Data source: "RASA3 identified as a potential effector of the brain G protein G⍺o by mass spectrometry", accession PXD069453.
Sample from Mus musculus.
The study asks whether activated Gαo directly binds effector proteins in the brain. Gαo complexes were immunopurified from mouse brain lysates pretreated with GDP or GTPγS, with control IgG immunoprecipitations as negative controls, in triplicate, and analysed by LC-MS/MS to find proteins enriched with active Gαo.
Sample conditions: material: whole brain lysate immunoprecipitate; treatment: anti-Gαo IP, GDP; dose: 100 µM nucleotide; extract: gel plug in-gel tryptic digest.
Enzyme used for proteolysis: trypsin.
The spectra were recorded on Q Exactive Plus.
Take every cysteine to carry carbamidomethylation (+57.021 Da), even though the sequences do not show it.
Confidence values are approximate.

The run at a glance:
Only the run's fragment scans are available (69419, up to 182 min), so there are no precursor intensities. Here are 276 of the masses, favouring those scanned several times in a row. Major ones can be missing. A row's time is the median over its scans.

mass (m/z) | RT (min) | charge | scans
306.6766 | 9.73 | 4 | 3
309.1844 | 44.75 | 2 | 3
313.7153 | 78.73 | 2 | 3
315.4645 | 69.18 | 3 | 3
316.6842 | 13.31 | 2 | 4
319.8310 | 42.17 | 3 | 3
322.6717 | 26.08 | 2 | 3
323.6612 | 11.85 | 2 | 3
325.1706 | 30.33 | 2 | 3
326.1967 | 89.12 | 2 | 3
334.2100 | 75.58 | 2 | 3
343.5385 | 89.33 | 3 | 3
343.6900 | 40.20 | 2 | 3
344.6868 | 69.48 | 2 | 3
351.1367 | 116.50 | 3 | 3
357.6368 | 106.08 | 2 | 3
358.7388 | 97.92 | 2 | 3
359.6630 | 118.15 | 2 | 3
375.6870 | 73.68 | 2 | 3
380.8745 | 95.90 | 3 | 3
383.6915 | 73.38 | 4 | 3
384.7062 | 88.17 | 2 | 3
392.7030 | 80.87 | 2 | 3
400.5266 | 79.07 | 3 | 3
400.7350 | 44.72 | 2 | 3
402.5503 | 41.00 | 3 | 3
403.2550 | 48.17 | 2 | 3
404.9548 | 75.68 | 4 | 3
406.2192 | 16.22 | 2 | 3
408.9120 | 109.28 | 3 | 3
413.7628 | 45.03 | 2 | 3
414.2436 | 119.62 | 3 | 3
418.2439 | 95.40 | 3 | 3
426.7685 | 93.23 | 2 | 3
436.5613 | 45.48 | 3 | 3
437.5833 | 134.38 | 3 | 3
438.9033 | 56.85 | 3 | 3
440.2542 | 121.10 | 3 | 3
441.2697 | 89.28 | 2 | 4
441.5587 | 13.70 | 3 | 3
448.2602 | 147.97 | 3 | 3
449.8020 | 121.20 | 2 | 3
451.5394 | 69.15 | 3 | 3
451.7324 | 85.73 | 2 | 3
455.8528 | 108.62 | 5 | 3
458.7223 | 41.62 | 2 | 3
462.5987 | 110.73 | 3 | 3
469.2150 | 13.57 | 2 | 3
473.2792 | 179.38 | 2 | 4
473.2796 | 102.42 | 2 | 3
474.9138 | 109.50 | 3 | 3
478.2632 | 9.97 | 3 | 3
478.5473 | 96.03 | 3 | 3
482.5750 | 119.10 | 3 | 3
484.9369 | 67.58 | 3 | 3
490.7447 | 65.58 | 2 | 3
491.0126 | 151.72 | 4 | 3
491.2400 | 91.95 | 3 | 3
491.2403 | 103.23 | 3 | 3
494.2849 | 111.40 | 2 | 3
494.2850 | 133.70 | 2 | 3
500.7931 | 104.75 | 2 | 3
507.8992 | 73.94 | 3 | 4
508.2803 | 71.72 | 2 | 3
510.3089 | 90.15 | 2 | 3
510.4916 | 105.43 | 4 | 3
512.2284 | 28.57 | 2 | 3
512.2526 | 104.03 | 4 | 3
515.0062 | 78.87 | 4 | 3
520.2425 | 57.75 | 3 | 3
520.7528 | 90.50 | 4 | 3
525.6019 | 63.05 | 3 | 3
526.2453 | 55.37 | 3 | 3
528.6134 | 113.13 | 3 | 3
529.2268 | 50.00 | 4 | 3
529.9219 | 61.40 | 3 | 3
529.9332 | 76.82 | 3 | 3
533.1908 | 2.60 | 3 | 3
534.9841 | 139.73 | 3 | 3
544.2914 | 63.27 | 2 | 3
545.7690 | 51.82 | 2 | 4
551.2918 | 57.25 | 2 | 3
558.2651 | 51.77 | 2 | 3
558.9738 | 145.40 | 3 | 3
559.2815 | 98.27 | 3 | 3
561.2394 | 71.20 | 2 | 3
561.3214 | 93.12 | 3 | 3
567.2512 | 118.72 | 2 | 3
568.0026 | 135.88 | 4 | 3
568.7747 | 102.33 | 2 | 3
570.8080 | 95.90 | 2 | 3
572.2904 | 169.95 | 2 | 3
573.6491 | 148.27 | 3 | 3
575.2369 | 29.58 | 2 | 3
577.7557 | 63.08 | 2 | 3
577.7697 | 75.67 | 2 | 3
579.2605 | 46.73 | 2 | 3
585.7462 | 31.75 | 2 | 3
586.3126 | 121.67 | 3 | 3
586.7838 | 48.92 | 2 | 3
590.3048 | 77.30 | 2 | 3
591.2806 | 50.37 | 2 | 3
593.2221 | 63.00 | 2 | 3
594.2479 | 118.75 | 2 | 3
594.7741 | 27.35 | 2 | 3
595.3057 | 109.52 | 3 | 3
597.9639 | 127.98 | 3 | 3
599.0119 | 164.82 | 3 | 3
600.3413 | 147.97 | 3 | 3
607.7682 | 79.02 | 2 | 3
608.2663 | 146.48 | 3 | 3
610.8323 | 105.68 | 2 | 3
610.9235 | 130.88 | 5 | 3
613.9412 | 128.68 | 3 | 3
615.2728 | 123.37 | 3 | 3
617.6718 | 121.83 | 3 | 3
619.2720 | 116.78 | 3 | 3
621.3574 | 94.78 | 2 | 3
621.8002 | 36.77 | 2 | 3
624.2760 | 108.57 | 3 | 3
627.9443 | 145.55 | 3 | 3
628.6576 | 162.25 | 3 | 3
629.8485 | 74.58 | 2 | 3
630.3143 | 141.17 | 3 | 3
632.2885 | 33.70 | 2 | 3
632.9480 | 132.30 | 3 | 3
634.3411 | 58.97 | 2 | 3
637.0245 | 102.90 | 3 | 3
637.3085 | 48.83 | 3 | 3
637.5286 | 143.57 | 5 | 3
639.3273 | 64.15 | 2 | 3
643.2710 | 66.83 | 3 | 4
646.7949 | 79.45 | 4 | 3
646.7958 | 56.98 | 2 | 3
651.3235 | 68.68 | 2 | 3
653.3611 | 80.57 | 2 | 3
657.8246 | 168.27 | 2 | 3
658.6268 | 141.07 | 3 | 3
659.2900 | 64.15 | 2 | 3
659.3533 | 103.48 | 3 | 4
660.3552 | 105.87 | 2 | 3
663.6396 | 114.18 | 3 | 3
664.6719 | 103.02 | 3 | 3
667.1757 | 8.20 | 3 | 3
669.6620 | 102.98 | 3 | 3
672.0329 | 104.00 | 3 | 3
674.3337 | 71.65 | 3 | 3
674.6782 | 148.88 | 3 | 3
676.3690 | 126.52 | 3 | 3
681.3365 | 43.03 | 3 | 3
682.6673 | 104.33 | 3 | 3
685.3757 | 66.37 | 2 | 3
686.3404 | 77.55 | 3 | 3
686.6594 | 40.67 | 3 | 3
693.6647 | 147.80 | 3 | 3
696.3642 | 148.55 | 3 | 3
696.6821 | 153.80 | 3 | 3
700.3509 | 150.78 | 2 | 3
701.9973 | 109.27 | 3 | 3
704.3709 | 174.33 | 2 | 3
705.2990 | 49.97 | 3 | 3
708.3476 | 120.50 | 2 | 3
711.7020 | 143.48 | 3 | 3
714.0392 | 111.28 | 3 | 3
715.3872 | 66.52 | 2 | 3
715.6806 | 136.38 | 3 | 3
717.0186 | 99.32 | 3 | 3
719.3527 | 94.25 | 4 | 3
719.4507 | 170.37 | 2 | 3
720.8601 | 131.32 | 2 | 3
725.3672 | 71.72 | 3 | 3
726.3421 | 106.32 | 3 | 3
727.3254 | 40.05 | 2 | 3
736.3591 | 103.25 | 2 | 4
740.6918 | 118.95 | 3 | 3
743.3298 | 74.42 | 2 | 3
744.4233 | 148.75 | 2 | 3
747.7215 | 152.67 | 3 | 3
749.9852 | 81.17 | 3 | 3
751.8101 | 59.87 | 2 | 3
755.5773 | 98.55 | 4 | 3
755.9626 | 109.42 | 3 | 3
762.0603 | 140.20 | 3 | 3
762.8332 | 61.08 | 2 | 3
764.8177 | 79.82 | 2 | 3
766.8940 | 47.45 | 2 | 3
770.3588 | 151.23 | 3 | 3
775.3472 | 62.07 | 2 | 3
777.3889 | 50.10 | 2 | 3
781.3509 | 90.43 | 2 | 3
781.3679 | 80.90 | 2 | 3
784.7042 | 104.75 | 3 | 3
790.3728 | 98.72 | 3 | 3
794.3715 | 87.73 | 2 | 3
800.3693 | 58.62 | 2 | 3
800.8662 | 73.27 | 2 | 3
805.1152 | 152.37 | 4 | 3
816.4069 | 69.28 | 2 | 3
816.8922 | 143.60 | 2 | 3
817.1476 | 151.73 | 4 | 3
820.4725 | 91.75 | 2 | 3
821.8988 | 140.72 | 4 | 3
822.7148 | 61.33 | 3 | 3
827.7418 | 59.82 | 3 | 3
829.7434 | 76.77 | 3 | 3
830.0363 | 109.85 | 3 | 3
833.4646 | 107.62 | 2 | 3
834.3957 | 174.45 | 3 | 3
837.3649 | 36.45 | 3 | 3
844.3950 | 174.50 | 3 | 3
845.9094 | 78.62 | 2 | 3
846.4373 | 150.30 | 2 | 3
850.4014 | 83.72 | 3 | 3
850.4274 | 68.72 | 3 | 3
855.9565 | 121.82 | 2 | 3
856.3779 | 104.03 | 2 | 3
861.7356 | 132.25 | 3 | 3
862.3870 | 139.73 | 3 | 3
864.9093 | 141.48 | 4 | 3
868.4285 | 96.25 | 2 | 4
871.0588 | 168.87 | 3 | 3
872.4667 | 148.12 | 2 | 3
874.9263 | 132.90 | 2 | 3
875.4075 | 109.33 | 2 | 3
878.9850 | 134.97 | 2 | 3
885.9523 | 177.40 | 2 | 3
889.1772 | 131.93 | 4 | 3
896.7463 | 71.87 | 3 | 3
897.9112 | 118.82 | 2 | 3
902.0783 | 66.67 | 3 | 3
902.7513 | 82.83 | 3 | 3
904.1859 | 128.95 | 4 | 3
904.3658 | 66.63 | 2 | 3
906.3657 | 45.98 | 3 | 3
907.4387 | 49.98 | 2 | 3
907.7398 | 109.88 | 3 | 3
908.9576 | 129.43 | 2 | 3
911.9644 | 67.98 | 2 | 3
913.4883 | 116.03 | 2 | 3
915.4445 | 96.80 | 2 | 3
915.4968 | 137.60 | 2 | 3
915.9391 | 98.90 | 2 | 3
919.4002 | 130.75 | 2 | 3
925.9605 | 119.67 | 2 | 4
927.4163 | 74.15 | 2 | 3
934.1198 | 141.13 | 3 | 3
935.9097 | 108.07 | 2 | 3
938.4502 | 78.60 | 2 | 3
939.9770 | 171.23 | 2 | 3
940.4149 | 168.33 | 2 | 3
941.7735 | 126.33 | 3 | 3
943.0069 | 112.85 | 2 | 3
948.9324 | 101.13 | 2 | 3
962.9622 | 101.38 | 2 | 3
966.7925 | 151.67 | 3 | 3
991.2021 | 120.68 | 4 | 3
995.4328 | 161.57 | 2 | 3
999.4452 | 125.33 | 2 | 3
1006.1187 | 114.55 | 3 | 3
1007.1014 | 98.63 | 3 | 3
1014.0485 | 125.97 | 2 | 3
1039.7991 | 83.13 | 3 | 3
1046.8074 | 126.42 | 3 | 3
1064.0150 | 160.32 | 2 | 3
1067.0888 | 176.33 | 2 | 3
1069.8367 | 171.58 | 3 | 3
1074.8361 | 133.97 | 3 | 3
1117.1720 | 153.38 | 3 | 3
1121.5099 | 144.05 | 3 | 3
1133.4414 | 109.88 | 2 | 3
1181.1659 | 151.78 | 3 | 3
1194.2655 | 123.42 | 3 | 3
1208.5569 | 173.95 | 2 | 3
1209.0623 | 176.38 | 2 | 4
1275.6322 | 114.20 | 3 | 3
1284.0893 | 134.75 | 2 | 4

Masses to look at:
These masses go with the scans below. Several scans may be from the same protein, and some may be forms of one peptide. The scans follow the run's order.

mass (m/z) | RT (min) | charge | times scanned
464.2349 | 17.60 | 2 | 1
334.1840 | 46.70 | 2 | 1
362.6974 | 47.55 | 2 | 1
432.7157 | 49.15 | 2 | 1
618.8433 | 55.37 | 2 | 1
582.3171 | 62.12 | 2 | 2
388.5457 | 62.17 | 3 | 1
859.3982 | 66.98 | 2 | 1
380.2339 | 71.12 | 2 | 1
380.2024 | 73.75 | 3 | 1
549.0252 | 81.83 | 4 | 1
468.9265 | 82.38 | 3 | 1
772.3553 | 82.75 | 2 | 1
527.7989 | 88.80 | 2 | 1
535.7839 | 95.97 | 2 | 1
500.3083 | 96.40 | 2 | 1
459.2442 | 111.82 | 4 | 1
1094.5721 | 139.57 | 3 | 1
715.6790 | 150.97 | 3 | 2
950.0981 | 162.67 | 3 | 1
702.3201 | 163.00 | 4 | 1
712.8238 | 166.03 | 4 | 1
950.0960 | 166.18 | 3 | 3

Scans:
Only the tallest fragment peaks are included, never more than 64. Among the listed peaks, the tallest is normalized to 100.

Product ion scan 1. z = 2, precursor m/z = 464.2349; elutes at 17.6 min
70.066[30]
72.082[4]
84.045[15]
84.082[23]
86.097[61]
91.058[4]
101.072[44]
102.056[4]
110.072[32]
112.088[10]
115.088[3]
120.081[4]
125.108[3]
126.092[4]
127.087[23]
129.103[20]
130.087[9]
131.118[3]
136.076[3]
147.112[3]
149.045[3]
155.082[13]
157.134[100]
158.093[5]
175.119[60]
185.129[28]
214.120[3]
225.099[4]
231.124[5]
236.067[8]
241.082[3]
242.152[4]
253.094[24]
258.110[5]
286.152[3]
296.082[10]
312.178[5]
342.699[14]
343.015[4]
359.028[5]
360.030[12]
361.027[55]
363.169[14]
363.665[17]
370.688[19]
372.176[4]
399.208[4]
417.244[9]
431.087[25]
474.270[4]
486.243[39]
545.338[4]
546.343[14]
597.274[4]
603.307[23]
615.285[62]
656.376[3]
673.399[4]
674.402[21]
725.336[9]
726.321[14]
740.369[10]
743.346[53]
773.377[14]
Peptide candidates:
1) ALQESSHR 99%
Interpreted peaks: 175.119 [y1 +R], 312.178 [y2 +H], 399.208 [y3 +S], 486.243 [y4 +S], 615.285 [y5 +E], 743.346 [y6 +Q], 372.176 [y6^2+], 185.129 [b2 +AL], 158.093 [y1-NH3], 597.274 [y5-H2O], 725.336 [y6-H2O], 726.321 [y6-NH3], 363.169 [y6-H2O^2+], 363.665 [y6-NH3^2+], 157.134 [a2], 225.099 [int SH], 242.152 [int LQ], 258.110 [int QE], 84.045 [imm. E-H2O], 86.097 [imm. L/I], 101.072 [imm. Q], 102.056 [imm. E], 110.072 [imm. H], 112.088 [imm. R-NH3]

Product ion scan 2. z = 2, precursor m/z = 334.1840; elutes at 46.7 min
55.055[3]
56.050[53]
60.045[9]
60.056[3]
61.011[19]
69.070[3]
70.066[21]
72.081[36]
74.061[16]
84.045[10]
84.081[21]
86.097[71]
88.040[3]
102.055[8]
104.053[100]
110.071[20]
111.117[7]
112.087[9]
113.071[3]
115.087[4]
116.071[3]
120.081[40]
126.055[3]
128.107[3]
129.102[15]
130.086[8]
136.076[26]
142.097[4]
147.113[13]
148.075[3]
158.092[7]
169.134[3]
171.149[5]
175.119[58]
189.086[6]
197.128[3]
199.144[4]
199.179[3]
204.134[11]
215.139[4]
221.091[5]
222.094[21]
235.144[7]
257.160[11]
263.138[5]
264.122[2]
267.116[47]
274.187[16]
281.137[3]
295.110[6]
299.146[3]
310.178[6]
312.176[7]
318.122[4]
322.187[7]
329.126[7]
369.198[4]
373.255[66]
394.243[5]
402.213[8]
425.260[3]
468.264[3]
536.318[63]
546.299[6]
Peptide candidates: no peptide assigned

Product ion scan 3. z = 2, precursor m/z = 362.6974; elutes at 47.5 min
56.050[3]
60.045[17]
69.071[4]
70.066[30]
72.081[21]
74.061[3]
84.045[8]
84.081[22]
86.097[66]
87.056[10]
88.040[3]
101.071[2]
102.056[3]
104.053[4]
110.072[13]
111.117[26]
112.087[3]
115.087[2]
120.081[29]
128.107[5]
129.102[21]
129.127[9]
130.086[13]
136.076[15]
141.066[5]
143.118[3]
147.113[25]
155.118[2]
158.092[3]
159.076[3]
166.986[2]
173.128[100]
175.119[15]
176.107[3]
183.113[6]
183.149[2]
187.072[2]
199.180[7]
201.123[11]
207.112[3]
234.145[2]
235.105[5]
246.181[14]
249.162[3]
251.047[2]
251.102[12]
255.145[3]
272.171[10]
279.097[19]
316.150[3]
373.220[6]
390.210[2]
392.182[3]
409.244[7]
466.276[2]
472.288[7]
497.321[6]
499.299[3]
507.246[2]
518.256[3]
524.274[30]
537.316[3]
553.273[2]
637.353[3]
Peptide candidates: no confident match

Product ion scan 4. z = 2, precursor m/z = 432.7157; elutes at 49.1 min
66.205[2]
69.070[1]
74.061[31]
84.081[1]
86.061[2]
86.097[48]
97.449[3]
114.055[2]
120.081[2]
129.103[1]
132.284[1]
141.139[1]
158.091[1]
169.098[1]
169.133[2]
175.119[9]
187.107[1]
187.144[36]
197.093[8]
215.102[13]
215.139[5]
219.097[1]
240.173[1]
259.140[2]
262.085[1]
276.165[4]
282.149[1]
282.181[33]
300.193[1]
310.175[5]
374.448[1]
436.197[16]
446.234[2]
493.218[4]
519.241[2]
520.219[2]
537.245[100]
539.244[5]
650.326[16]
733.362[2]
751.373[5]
Peptide candidates:
1) (+42.01)-ATITCTR 99%
Interpreted peaks: 175.119 [y1 +R], 276.165 [y2 +T], 436.197 [y3 +C], 537.245 [y4 +T], 650.326 [y5 +I], 751.373 [y6 +T], 114.055 [b1 +(+42.01)-A], 215.102 [b2 +T], 158.091 [y1-NH3], 259.140 [y2-NH3], 519.241 [y4-H2O], 520.219 [y4-NH3], 733.362 [y6-H2O], 197.093 [b2-H2O], 310.175 [b3-H2O], 86.061 [a1], 187.107 [a2], 300.193 [a3], 187.144 [int TI-CO], 215.139 [int TI], 262.085 [int TC], 74.061 [imm. T], 86.097 [imm. L/I]

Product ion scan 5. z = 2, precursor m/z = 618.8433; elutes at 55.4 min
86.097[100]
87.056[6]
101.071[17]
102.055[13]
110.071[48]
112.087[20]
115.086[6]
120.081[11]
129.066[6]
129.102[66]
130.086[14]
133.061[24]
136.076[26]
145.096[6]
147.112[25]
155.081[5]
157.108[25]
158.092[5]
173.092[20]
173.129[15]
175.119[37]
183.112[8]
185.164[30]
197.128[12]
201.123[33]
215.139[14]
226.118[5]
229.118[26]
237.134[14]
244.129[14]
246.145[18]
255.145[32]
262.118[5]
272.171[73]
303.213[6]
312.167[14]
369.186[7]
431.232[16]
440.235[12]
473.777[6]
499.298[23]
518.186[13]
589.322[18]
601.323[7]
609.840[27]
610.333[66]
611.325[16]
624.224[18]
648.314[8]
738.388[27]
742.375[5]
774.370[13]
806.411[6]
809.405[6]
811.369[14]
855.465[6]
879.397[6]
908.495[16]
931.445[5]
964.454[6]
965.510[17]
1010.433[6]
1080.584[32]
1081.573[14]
Peptide candidates:
1) RPQIGGELGGPR 99%
Interpreted peaks: 175.119 [y1 +R], 272.171 [y2 +P], 499.298 [y5 +LGG], 855.465 [y9], 1080.584 [y11 +PQ], 738.388 [b7], 908.495 [b9 +LG], 965.510 [b10 +G], 157.108 [y1-H2O], 158.092 [y1-NH3], 255.145 [y2-NH3], 312.167 [y3-NH3], 369.186 [y4-NH3], 237.134 [b2-NH3], 609.840 [prec-H2O^2+], 610.333 [prec-NH3^2+], 155.081 [int GP], 226.118 [int PQ], 86.097 [imm. L/I], 101.071 [imm. Q], 102.055 [imm. E], 112.087 [imm. R-NH3]

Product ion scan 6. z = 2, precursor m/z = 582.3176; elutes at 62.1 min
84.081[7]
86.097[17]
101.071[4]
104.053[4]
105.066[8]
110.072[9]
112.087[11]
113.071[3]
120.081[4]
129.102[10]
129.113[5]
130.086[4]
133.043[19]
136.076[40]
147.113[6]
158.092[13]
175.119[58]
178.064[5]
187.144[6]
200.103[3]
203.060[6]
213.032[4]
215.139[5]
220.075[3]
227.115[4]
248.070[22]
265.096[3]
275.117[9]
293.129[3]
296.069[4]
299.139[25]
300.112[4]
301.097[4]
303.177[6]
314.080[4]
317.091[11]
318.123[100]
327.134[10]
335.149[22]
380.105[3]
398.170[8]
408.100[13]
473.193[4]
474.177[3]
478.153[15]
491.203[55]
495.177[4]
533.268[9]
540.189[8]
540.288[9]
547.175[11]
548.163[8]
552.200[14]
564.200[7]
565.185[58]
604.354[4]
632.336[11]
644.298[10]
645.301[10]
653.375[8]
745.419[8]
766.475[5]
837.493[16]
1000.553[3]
Peptide candidates:
1) YYALLHQQK 90%
Interpreted peaks: 147.113 [y1 +K], 540.288 [y4 +HQQ], 653.375 [y5 +L], 837.493 [y7 +AL], 1000.553 [y8 +Y], 327.134 [b2 +YY], 398.170 [b3 +A], 129.102 [y1-H2O], 130.086 [y1-NH3], 299.139 [a2], 84.081 [imm. K-NH3], 86.097 [imm. L/I], 101.071 [imm. Q], 110.072 [imm. H], 136.076 [imm. Y]

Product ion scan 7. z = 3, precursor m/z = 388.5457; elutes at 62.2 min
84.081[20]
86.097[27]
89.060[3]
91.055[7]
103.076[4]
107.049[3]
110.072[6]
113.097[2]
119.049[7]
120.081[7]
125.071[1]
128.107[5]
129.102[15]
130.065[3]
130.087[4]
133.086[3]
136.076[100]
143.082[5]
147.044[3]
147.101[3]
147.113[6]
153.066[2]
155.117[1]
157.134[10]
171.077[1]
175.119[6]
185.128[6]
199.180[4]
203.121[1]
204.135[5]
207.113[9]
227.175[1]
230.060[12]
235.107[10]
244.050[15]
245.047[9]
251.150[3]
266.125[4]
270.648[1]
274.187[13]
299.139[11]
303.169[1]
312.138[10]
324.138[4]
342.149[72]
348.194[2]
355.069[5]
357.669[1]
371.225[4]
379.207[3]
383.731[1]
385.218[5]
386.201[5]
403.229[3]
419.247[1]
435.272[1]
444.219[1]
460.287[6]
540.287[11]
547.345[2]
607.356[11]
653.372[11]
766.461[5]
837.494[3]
Same neutral mass as scan 6, at another charge and at about the same time. Recurring here: that scan's y1, y4, y5 and y7.
Peptide candidates:
1) YYALLHQQK 99%
Interpreted peaks: 147.113 [y1 +K], 403.229 [y3 +QQ], 540.287 [y4 +H], 270.648 [y4^2+], 653.372 [y5 +L], 766.461 [y6 +L], 383.731 [y6^2+], 837.494 [y7 +A], 419.247 [y7^2+], 129.102 [y1-H2O], 130.087 [y1-NH3], 385.218 [y3-H2O], 386.201 [y3-NH3], 299.139 [a2], 348.194 [int YAL], 379.207 [int LHQ], 435.272 [int ALLH], 84.081 [imm. K-NH3], 86.097 [imm. L/I], 110.072 [imm. H], 136.076 [imm. Y]

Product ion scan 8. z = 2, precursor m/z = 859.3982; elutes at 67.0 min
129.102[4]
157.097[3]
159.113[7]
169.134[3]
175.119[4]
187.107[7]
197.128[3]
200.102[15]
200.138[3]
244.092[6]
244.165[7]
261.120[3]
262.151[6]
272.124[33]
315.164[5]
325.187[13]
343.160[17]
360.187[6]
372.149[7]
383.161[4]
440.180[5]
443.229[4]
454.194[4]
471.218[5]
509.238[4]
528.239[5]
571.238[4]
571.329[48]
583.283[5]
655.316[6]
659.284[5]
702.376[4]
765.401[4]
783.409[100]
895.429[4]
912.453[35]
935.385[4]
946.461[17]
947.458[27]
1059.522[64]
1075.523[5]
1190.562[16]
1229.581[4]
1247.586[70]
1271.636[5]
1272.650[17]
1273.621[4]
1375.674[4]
Peptide candidates:
1) VGDAQGMFEPDGGGRPK 99%
Interpreted peaks: 244.165 [y2 +PK], 571.329 [y6], 783.409 [y8 +PD], 912.453 [y9 +E], 1059.522 [y10 +F], 1190.562 [y11 +M], 1247.586 [y12 +G], 157.097 [b2 +VG], 272.124 [b3 +D], 343.160 [b4 +A], 471.218 [b5 +Q], 528.239 [b6 +G], 659.284 [b7 +M], 935.385 [b9 +FE], 765.401 [y8-H2O], 895.429 [y9-NH3], 1229.581 [y12-H2O], 454.194 [b5-NH3], 129.102 [a2], 315.164 [a4], 200.102 [int AQ], 244.092 [int GDA], 372.149 [int GDAQ]

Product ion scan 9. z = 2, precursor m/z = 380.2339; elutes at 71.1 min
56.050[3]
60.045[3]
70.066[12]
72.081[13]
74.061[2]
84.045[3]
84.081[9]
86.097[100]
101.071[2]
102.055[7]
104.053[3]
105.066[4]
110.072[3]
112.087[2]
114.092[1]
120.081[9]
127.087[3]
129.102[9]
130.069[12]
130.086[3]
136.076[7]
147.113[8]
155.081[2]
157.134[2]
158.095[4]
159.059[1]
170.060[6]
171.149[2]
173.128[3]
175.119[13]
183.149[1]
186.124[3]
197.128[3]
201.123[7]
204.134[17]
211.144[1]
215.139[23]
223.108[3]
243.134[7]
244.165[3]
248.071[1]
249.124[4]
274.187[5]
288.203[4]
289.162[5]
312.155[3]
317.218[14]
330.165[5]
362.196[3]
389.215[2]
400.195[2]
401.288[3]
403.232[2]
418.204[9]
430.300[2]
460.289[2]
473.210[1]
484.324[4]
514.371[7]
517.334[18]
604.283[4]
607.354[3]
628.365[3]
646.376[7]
Peptide candidates:
1) LESLLGK 95%
Interpreted peaks: 147.113 [y1 +K], 204.134 [y2 +G], 317.218 [y3 +L], 430.300 [y4 +L], 517.334 [y5 +S], 646.376 [y6 +E], 243.134 [b2 +LE], 330.165 [b3 +S], 129.102 [y1-H2O], 130.086 [y1-NH3], 186.124 [y2-H2O], 628.365 [y6-H2O], 312.155 [b3-H2O], 215.139 [a2], 173.128 [int SL-CO], 201.123 [int SL], 60.045 [imm. S], 84.045 [imm. E-H2O], 84.081 [imm. K-NH3], 86.097 [imm. L/I], 102.055 [imm. E]

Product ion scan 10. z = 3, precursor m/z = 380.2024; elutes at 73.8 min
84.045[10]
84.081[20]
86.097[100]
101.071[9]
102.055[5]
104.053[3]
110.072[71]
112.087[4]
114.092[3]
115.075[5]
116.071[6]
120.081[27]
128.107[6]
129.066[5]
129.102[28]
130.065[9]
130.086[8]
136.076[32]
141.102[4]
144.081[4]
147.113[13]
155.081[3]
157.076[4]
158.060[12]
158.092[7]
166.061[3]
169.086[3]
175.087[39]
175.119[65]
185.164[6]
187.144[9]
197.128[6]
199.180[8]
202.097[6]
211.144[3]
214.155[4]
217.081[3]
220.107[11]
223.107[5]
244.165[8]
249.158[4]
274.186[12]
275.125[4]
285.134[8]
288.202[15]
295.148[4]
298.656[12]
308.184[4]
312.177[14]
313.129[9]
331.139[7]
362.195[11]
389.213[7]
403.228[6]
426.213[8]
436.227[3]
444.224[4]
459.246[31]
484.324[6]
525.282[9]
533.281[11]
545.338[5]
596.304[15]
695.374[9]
Peptide candidates:
1) W(+15.99)QIVHFHR 60%
2) QW(+15.99)IVHFHR 15%
3) none of these 25%
Interpreted peaks, taking the likeliest candidate: 175.119 [y1 +R], 312.177 [y2 +H], 459.246 [y3 +F], 596.304 [y4 +H], 298.656 [y4^2+], 695.374 [y5 +V], 331.139 [b2 +W(+15.99)Q], 444.224 [b3 +I], 158.092 [y1-NH3], 295.148 [y2-NH3], 313.129 [b2-H2O], 426.213 [b3-H2O], 525.282 [b4-H2O], 175.087 [a1], 285.134 [int HF], 84.045 [imm. Q-NH3], 86.097 [imm. L/I], 101.071 [imm. Q], 110.072 [imm. H], 112.087 [imm. R-NH3], 120.081 [imm. F]

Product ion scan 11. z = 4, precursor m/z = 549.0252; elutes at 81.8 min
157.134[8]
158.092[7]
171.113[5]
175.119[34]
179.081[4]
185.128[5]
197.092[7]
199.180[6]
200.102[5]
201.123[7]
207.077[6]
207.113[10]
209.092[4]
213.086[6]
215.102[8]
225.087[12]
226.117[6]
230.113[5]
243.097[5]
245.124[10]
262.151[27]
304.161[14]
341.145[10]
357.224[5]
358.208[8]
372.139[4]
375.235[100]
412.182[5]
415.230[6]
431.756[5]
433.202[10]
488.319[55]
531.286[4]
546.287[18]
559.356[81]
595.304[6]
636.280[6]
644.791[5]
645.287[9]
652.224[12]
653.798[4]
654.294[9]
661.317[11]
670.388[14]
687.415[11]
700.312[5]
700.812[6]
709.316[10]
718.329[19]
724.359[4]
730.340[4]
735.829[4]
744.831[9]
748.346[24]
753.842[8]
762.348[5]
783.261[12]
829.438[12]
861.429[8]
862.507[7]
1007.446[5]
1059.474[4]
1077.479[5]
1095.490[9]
Peptide candidates:
1) QEEFFNLSHCQLATLISR 85%
2) none of these 15%
Interpreted peaks: 175.119 [y1 +R], 262.151 [y2 +S], 375.235 [y3 +I], 488.319 [y4 +L], 158.092 [y1-NH3], 245.124 [y2-NH3], 357.224 [y3-H2O], 358.208 [y3-NH3], 230.113 [a2]

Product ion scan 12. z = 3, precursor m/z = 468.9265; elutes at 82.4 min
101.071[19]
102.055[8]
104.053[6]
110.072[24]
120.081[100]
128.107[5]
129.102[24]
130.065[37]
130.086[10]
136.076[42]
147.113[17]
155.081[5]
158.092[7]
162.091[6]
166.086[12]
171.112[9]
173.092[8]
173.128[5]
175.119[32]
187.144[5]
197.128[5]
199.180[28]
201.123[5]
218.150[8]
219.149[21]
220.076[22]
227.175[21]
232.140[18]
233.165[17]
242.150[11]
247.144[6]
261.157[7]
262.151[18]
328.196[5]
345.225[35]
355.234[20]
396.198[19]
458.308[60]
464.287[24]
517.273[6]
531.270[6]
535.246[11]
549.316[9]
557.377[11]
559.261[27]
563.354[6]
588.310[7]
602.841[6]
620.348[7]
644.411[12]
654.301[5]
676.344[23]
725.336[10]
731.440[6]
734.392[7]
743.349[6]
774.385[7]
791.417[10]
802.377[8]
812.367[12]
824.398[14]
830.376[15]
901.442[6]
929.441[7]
Peptide candidates:
1) EAGRYPSSVLLGR 99%
Interpreted peaks: 175.119 [y1 +R], 232.140 [y2 +G], 345.225 [y3 +L], 458.308 [y4 +L], 557.377 [y5 +V], 644.411 [y6 +S], 731.440 [y7 +S], 602.841 [y11^2+], 158.092 [y1-NH3], 328.196 [y3-NH3], 396.198 [b4-H2O], 559.261 [b5-H2O], 743.349 [b7-H2O], 830.376 [b8-H2O], 929.441 [b9-H2O], 102.055 [a1], 173.092 [a2], 136.076 [imm. Y]

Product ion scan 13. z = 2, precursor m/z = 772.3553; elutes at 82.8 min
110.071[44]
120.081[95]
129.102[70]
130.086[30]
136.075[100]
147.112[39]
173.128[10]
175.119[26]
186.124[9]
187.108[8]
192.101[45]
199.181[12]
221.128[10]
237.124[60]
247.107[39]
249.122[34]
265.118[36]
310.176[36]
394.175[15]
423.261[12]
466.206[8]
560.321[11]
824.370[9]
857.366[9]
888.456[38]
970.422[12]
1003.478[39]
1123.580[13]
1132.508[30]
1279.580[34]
Peptide candidates:
1) YTFEDAQEHIYK 99%
Interpreted peaks: 147.112 [y1 +K], 310.176 [y2 +Y], 423.261 [y3 +I], 560.321 [y4 +H], 888.456 [y7 +AQE], 1003.478 [y8 +D], 1132.508 [y9 +E], 1279.580 [y10 +F], 265.118 [b2 +YT], 129.102 [y1-H2O], 130.086 [y1-NH3], 247.107 [b2-H2O], 394.175 [b3-H2O], 237.124 [a2], 221.128 [int TF-CO], 249.122 [int TF], 466.206 [int AQEH], 110.071 [imm. H], 120.081 [imm. F], 136.075 [imm. Y]

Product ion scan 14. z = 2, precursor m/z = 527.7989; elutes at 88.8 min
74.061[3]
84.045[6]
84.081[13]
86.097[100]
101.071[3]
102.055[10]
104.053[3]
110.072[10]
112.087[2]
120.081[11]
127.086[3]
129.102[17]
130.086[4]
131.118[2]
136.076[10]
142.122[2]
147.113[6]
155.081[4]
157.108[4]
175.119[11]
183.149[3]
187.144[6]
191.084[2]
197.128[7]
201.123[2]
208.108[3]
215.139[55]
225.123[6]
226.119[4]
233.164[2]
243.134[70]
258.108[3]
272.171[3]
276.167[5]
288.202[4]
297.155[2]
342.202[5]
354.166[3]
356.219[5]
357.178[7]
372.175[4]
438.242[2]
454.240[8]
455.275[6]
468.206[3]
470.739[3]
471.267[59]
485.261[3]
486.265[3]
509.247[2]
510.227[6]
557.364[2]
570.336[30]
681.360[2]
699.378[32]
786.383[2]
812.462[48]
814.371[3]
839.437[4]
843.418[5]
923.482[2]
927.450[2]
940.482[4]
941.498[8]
Peptide candidates:
1) LELEVPQAR 99%
Interpreted peaks: 175.119 [y1 +R], 471.267 [y4 +PQA], 570.336 [y5 +V], 699.378 [y6 +E], 812.462 [y7 +L], 941.498 [y8 +E], 243.134 [b2 +LE], 356.219 [b3 +L], 485.261 [b4 +E], 157.108 [y1-H2O], 454.240 [y4-NH3], 225.123 [b2-H2O], 215.139 [a2], 197.128 [int VP], 226.119 [int PQ], 297.155 [int PQA], 342.202 [int LEV], 354.166 [int ELE-H2O], 372.175 [int ELE], 84.045 [imm. E-H2O], 86.097 [imm. L/I], 101.071 [imm. Q], 102.055 [imm. E], 112.087 [imm. R-NH3]

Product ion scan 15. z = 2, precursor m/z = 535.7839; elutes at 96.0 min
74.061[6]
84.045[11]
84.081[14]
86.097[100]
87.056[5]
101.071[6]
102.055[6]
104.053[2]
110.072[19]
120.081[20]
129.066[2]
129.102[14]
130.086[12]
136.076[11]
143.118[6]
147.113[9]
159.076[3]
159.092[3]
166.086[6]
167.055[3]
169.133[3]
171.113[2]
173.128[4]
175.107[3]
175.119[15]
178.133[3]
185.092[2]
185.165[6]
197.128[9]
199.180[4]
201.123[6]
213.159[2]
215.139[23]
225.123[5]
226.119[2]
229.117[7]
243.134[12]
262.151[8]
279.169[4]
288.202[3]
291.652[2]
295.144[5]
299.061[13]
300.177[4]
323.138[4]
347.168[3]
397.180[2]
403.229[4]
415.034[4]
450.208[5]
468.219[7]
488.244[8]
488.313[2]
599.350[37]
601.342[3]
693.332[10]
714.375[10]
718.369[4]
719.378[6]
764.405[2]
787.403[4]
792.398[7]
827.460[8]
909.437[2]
Peptide candidates: not identified

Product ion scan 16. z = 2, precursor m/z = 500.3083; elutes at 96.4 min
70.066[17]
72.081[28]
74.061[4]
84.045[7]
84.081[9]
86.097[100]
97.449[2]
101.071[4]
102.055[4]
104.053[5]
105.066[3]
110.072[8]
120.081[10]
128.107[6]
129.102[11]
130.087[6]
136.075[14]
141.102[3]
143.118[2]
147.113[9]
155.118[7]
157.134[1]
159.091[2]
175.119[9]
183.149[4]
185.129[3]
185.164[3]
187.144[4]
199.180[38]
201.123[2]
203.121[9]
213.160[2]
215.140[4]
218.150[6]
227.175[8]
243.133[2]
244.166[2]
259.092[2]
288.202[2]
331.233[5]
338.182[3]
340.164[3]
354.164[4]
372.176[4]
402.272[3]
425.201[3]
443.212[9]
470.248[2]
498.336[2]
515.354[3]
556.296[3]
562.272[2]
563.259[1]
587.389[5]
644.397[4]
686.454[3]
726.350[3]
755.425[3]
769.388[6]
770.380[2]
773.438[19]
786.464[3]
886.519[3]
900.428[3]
Peptide candidates:
1) LIEELAIAK 99%
Interpreted peaks: 147.113 [y1 +K], 218.150 [y2 +A], 331.233 [y3 +I], 402.272 [y4 +A], 515.354 [y5 +L], 644.397 [y6 +E], 773.438 [y7 +E], 886.519 [y8 +I], 227.175 [b2 +LI], 129.102 [y1-H2O], 130.087 [y1-NH3], 201.123 [y2-NH3], 755.425 [y7-H2O], 199.180 [a2], 157.134 [int LA-CO], 185.129 [int LA], 215.140 [int IE-CO], 243.133 [int IE], 259.092 [int EE], 354.164 [int IEE-H2O], 372.176 [int IEE], 443.212 [int EELA], 84.045 [imm. E-H2O], 84.081 [imm. K-NH3], 86.097 [imm. L/I], 102.055 [imm. E]

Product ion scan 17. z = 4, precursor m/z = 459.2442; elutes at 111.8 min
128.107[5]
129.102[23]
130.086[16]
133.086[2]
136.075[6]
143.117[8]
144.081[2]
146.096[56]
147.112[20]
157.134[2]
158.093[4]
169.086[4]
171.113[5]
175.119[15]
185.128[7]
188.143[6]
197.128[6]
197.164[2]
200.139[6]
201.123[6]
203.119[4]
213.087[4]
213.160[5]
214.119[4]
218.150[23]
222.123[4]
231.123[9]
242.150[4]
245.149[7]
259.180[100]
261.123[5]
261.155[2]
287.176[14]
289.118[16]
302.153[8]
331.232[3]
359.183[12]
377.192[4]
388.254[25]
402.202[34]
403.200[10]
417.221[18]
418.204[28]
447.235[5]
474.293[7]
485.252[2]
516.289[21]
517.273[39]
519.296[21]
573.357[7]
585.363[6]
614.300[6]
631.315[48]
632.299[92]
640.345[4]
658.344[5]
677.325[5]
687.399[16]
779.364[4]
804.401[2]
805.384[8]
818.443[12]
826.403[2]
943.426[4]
Peptide candidates:
1) (-17.03)-QKHPDKDLEQLMGIAK 90%
Interpreted peaks: 147.112 [y1 +K], 218.150 [y2 +A], 331.232 [y3 +I], 388.254 [y4 +G], 519.296 [y5 +M], 377.192 [b3 +(-17.03)-QKH], 359.183 [b6^2+ +PDK], 129.102 [y1-H2O], 130.086 [y1-NH3], 200.139 [y2-H2O], 201.123 [y2-NH3], 222.123 [b2-H2O]

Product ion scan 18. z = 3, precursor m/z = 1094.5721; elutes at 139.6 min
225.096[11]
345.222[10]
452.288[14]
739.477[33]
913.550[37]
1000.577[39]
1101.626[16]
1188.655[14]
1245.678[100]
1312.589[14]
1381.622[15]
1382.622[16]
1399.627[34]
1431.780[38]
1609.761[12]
Peptide candidates:
1) SHPSLSTTNQQMSPIIQSVGSTSSSPALLGIR 90%
Interpreted peaks: 345.222 [y3 +GIR], 739.477 [y7], 913.550 [y9 +SS], 1000.577 [y10 +S], 1101.626 [y11 +T], 1188.655 [y12 +S], 1245.678 [y13 +G], 1431.780 [y15 +SV], 225.096 [b2 +SH], 1312.589 [b12], 1399.627 [b13 +S], 1609.761 [b15 +PI], 1381.622 [b13-H2O], 452.288 [int PIIQ], 1382.622 [b13-H2O isotope]

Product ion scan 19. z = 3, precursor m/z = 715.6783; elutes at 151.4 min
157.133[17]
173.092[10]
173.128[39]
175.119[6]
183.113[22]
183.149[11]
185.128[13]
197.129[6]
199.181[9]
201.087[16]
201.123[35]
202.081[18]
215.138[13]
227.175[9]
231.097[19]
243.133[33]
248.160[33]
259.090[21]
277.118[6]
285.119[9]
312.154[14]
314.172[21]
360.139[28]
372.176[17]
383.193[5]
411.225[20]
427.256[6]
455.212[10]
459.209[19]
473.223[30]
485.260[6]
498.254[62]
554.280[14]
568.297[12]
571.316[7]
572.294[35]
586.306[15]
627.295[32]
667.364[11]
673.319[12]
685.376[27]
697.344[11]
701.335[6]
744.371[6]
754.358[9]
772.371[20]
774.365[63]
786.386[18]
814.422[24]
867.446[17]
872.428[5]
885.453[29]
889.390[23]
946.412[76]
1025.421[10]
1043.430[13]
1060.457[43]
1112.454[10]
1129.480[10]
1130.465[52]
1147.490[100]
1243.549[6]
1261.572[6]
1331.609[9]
Peptide candidates:
1) VTEQ(+0.98)LIEAISNGDFESYTK 99%
Interpreted peaks: 248.160 [y2 +TK], 411.225 [y3 +Y], 498.254 [y4 +S], 627.295 [y5 +E], 774.365 [y6 +F], 889.390 [y7 +D], 946.412 [y8 +G], 1060.457 [y9 +N], 1147.490 [y10 +S], 1331.609 [y12 +AI], 201.123 [b2 +VT], 459.209 [b4 +EQ(+0.98)], 572.294 [b5 +L], 685.376 [b6 +I], 814.422 [b7 +E], 885.453 [b8 +A], 1043.430 [y9-NH3], 1129.480 [y10-H2O], 1130.465 [y10-NH3], 1243.549 [y11-NH3], 183.113 [b2-H2O], 312.154 [b3-H2O], 554.280 [b5-H2O], 667.364 [b6-H2O], 867.446 [b8-H2O], 173.128 [a2], 157.133 [int AI-CO], 173.092 [int EA-CO], 185.128 [int AI], 199.181 [int LI-CO], 201.087 [int EA], 202.081 [int SN], 215.138 [int Q(+0.98)L-CO], 227.175 [int LI], 231.097 [int TE], 243.133 [int Q(+0.98)L], 259.090 [int EQ(+0.98)], 277.118 [int FE], 314.172 [int IEA], 360.139 [int TEQ(+0.98)], 372.176 [int EQ(+0.98)L], 427.256 [int LIEA], 473.223 [int TEQ(+0.98)L], 485.260 [int EQ(+0.98)LI]

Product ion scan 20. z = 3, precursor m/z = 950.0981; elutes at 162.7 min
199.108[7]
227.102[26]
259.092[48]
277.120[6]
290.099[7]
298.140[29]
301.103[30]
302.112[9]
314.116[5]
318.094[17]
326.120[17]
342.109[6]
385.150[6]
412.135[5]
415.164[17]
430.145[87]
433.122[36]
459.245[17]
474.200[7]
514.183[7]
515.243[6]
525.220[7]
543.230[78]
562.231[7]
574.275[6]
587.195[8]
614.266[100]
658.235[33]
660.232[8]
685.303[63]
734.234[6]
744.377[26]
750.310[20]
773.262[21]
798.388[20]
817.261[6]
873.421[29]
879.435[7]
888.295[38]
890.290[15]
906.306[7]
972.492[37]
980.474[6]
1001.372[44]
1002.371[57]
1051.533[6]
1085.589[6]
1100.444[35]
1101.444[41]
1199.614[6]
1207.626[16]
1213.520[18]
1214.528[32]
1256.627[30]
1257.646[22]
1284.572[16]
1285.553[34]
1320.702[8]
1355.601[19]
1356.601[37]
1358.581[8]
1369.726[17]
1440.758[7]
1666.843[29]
Peptide candidates:
1) (+26.02)-MCDPGM(+15.99)TAFEPEALGNLVEGLDFHR 70%
2) (+26.02)-MCDP(+15.99)GMTAFEPEALGNLVEGLDFHR 20%
Interpreted peaks, taking the likeliest candidate: 459.245 [y3 +FHR], 574.275 [y4 +D], 744.377 [y6 +GL], 873.421 [y7 +E], 972.492 [y8 +V], 1085.589 [y9 +L], 1199.614 [y10 +N], 1256.627 [y11 +G], 1369.726 [y12 +L], 1440.758 [y13 +A], 1666.843 [y15 +PE], 318.094 [b2 +(+26.02)-MC], 433.122 [b3 +D], 587.195 [b5 +PG], 734.234 [b6 +M(+15.99)], 906.306 [b8 +TA], 817.261 [b7-H2O], 888.295 [b8-H2O], 290.099 [a2], 298.140 [int PEA], 474.200 [int PGM(+15.99)TA]

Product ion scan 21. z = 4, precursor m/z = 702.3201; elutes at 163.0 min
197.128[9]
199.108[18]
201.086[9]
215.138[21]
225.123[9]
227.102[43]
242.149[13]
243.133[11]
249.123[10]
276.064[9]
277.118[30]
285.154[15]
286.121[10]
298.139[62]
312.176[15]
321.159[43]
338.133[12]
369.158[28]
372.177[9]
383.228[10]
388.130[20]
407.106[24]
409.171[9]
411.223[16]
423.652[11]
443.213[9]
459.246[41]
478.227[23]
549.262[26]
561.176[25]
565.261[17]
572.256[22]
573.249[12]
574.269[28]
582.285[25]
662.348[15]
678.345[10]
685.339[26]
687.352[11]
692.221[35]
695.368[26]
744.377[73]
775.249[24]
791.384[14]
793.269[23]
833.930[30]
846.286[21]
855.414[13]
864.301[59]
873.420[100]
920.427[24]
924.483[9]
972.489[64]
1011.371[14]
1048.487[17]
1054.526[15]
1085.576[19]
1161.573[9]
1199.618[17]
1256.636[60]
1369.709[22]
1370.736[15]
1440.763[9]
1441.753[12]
Peptide candidates:
1) MCDPGMTAFEPEALGNLVEGLDFHR 99%
Interpreted peaks: 312.176 [y2 +HR], 459.246 [y3 +F], 574.269 [y4 +D], 687.352 [y5 +L], 744.377 [y6 +G], 873.420 [y7 +E], 972.489 [y8 +V], 1085.576 [y9 +L], 1199.618 [y10 +N], 1256.636 [y11 +G], 1369.709 [y12 +L], 1440.763 [y13 +A], 833.930 [y15^2+ +PE], 407.106 [b3 +MCD], 561.176 [b5 +PG], 692.221 [b6 +M], 793.269 [b7 +T], 864.301 [b8 +A], 1011.371 [b9 +F], 855.414 [y7-H2O], 478.227 [y8-NH3^2+], 775.249 [b7-H2O], 846.286 [b8-H2O], 199.108 [int EP-CO], 201.086 [int EA], 227.102 [int EP], 242.149 [int ALG], 249.123 [int FE-CO], 276.064 [int CD], 277.118 [int FE], 285.154 [int LGN], 286.121 [int PGM], 298.139 [int PEA], 411.223 [int PEAL], 582.285 [int PEALGN]

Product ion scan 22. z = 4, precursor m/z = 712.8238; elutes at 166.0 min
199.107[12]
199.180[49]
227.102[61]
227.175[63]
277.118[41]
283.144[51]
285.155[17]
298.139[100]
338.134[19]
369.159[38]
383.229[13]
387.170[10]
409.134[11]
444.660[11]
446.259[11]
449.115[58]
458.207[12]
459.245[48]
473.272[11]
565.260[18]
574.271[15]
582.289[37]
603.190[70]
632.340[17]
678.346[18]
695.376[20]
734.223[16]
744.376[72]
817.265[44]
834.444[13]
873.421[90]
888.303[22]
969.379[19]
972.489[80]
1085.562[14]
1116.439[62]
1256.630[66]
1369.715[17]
Peptide candidates:
1) (+42.01)-MCDPGMTAFEPEALGNLVEGLDFHR 40%
2) none of these 60%
Interpreted peaks: 459.245 [y3 +FHR], 574.271 [y4 +D], 744.376 [y6 +GL], 873.421 [y7 +E], 972.489 [y8 +V], 1085.562 [y9 +L], 1256.630 [y11 +GN], 1369.715 [y12 +L], 449.115 [b3 +(+42.01)-MCD], 603.190 [b5 +PG], 734.223 [b6 +M], 817.265 [b7-H2O], 888.303 [b8-H2O], 199.107 [int EP-CO], 227.102 [int EP], 277.118 [int FE], 285.155 [int LGN], 298.139 [int PEA], 387.170 [int PGMT], 458.207 [int PGMTA], 582.289 [int PEALGN]

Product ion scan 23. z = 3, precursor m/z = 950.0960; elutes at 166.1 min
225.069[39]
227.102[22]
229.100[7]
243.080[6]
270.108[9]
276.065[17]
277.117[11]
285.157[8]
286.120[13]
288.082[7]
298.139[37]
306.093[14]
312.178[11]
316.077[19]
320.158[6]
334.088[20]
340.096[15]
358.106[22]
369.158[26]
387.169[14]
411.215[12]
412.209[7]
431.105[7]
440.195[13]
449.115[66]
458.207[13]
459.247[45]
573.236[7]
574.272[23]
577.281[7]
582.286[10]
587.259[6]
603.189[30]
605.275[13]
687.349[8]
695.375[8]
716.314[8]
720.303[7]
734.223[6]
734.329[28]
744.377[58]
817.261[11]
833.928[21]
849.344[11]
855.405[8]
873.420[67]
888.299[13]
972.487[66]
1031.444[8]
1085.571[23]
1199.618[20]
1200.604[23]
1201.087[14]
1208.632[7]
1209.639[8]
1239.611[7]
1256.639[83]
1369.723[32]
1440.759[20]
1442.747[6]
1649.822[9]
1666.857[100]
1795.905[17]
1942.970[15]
Against scan 21, the neutral mass is about 42.01 Da heavier. Shared peaks include scan 21's y7, y8, y9, y10, y11, y12, y13 and y15^2+. Shifted by that mass: scan 21's b3 to 449.115, b5 to 603.189, b6 to 734.223.
Peptide candidates:
1) (+42.01)-MCDPGMTAFEPEALGNLVEGLDFHR 85%
2) none of these 15%
Interpreted peaks: 312.178 [y2 +HR], 459.247 [y3 +F], 574.272 [y4 +D], 687.349 [y5 +L], 744.377 [y6 +G], 873.420 [y7 +E], 972.487 [y8 +V], 1085.571 [y9 +L], 1199.618 [y10 +N], 1256.639 [y11 +G], 1369.723 [y12 +L], 1440.759 [y13 +A], 1666.857 [y15 +PE], 833.928 [y15^2+], 1795.905 [y16 +E], 1942.970 [y17 +F], 334.088 [b2 +(+42.01)-MC], 449.115 [b3 +D], 603.189 [b5 +PG], 734.223 [b6 +M], 855.405 [y7-H2O], 1239.611 [y11-NH3], 1649.822 [y15-NH3], 316.077 [b2-H2O], 431.105 [b3-H2O], 817.261 [b7-H2O], 888.299 [b8-H2O], 306.093 [a2], 227.102 [int EP], 270.108 [int DPG], 276.065 [int CD], 277.117 [int FE], 285.157 [int LGN], 286.120 [int PGM], 298.139 [int PEA], 320.158 [int TAF], 387.169 [int PGMT], 458.207 [int PGMTA], 582.286 [int PEALGN], 605.275 [int PGMTAF]

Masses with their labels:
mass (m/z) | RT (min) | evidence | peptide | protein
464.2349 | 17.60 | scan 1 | ALQESSHR | Svop
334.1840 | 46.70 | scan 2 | unlabelled | -
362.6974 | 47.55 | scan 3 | unlabelled | -
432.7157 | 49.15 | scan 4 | (+42.01)-ATITCTR | Camk2a
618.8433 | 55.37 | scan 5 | RPQIGGELGGPR | Slc8a2
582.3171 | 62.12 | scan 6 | YYALLHQQK | Slc8a2
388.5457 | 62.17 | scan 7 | YYALLHQQK | Slc8a2
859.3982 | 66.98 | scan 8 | VGDAQGMFEPDGGGRPK | Slc8a2
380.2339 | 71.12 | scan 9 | LESLLGK | Rtn3 (or a close relative)
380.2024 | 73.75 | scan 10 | W(+15.99)QIVHFHR (uncertain) | Camk2a, if the peptide is right
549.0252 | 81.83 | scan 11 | QEEFFNLSHCQLATLISR | Keap1
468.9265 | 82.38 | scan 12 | EAGRYPSSVLLGR | Rtn3
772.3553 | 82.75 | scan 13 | YTFEDAQEHIYK | Rgs7 (or a close relative)
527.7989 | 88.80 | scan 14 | LELEVPQAR | Pkp4
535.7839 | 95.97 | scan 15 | unlabelled | -
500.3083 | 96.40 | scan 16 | LIEELAIAK | Rufy2
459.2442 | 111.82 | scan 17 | (-17.03)-QKHPDKDLEQLMGIAK | Slc8a2
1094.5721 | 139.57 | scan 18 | SHPSLSTTNQQMSPIIQSVGSTSSSPALLGIR | Pkp4
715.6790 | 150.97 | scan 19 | VTEQ(+0.98)LIEAISNGDFESYTK | Camk2a
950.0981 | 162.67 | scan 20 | (+26.02)-MCDPGM(+15.99)TAFEPEALGNLVEGLDFHR (site uncertain) | Camk2a
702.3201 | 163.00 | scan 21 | MCDPGMTAFEPEALGNLVEGLDFHR | Camk2a
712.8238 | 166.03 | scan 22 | (+42.01)-MCDPGMTAFEPEALGNLVEGLDFHR (only a guess) | Camk2a, if the peptide is right
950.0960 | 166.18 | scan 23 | (+42.01)-MCDPGMTAFEPEALGNLVEGLDFHR | Camk2a

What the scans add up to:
- Scans 4, 19, 20, 21 and 23: 3 peptides of Calcium/calmodulin-dependent protein kinase type II subunit alpha (Camk2a, P11798). These scans cover residues 2-8 and 353-396 of its 478 residues. Scans 10 and 22 may belong here too.
- Scans 5, 6, 7, 8 and 17: 4 peptides of Sodium/calcium exchanger 2 (Slc8a2, Q8K596). These scans cover residues 324-348, 487-503 and 878-889 of its 921 residues.
- Scans 9 and 12: 2 peptides of Reticulon-3 (Rtn3, Q9ES97). These scans cover residues 288-300 and 582-588 of its 964 residues. 1 of the peptides could also come from a close relative.
- Scans 14 and 18: 2 peptides of Plakophilin-4 (Pkp4, Q68FH0). These scans cover residues 752-760 and 1024-1055 of its 1190 residues.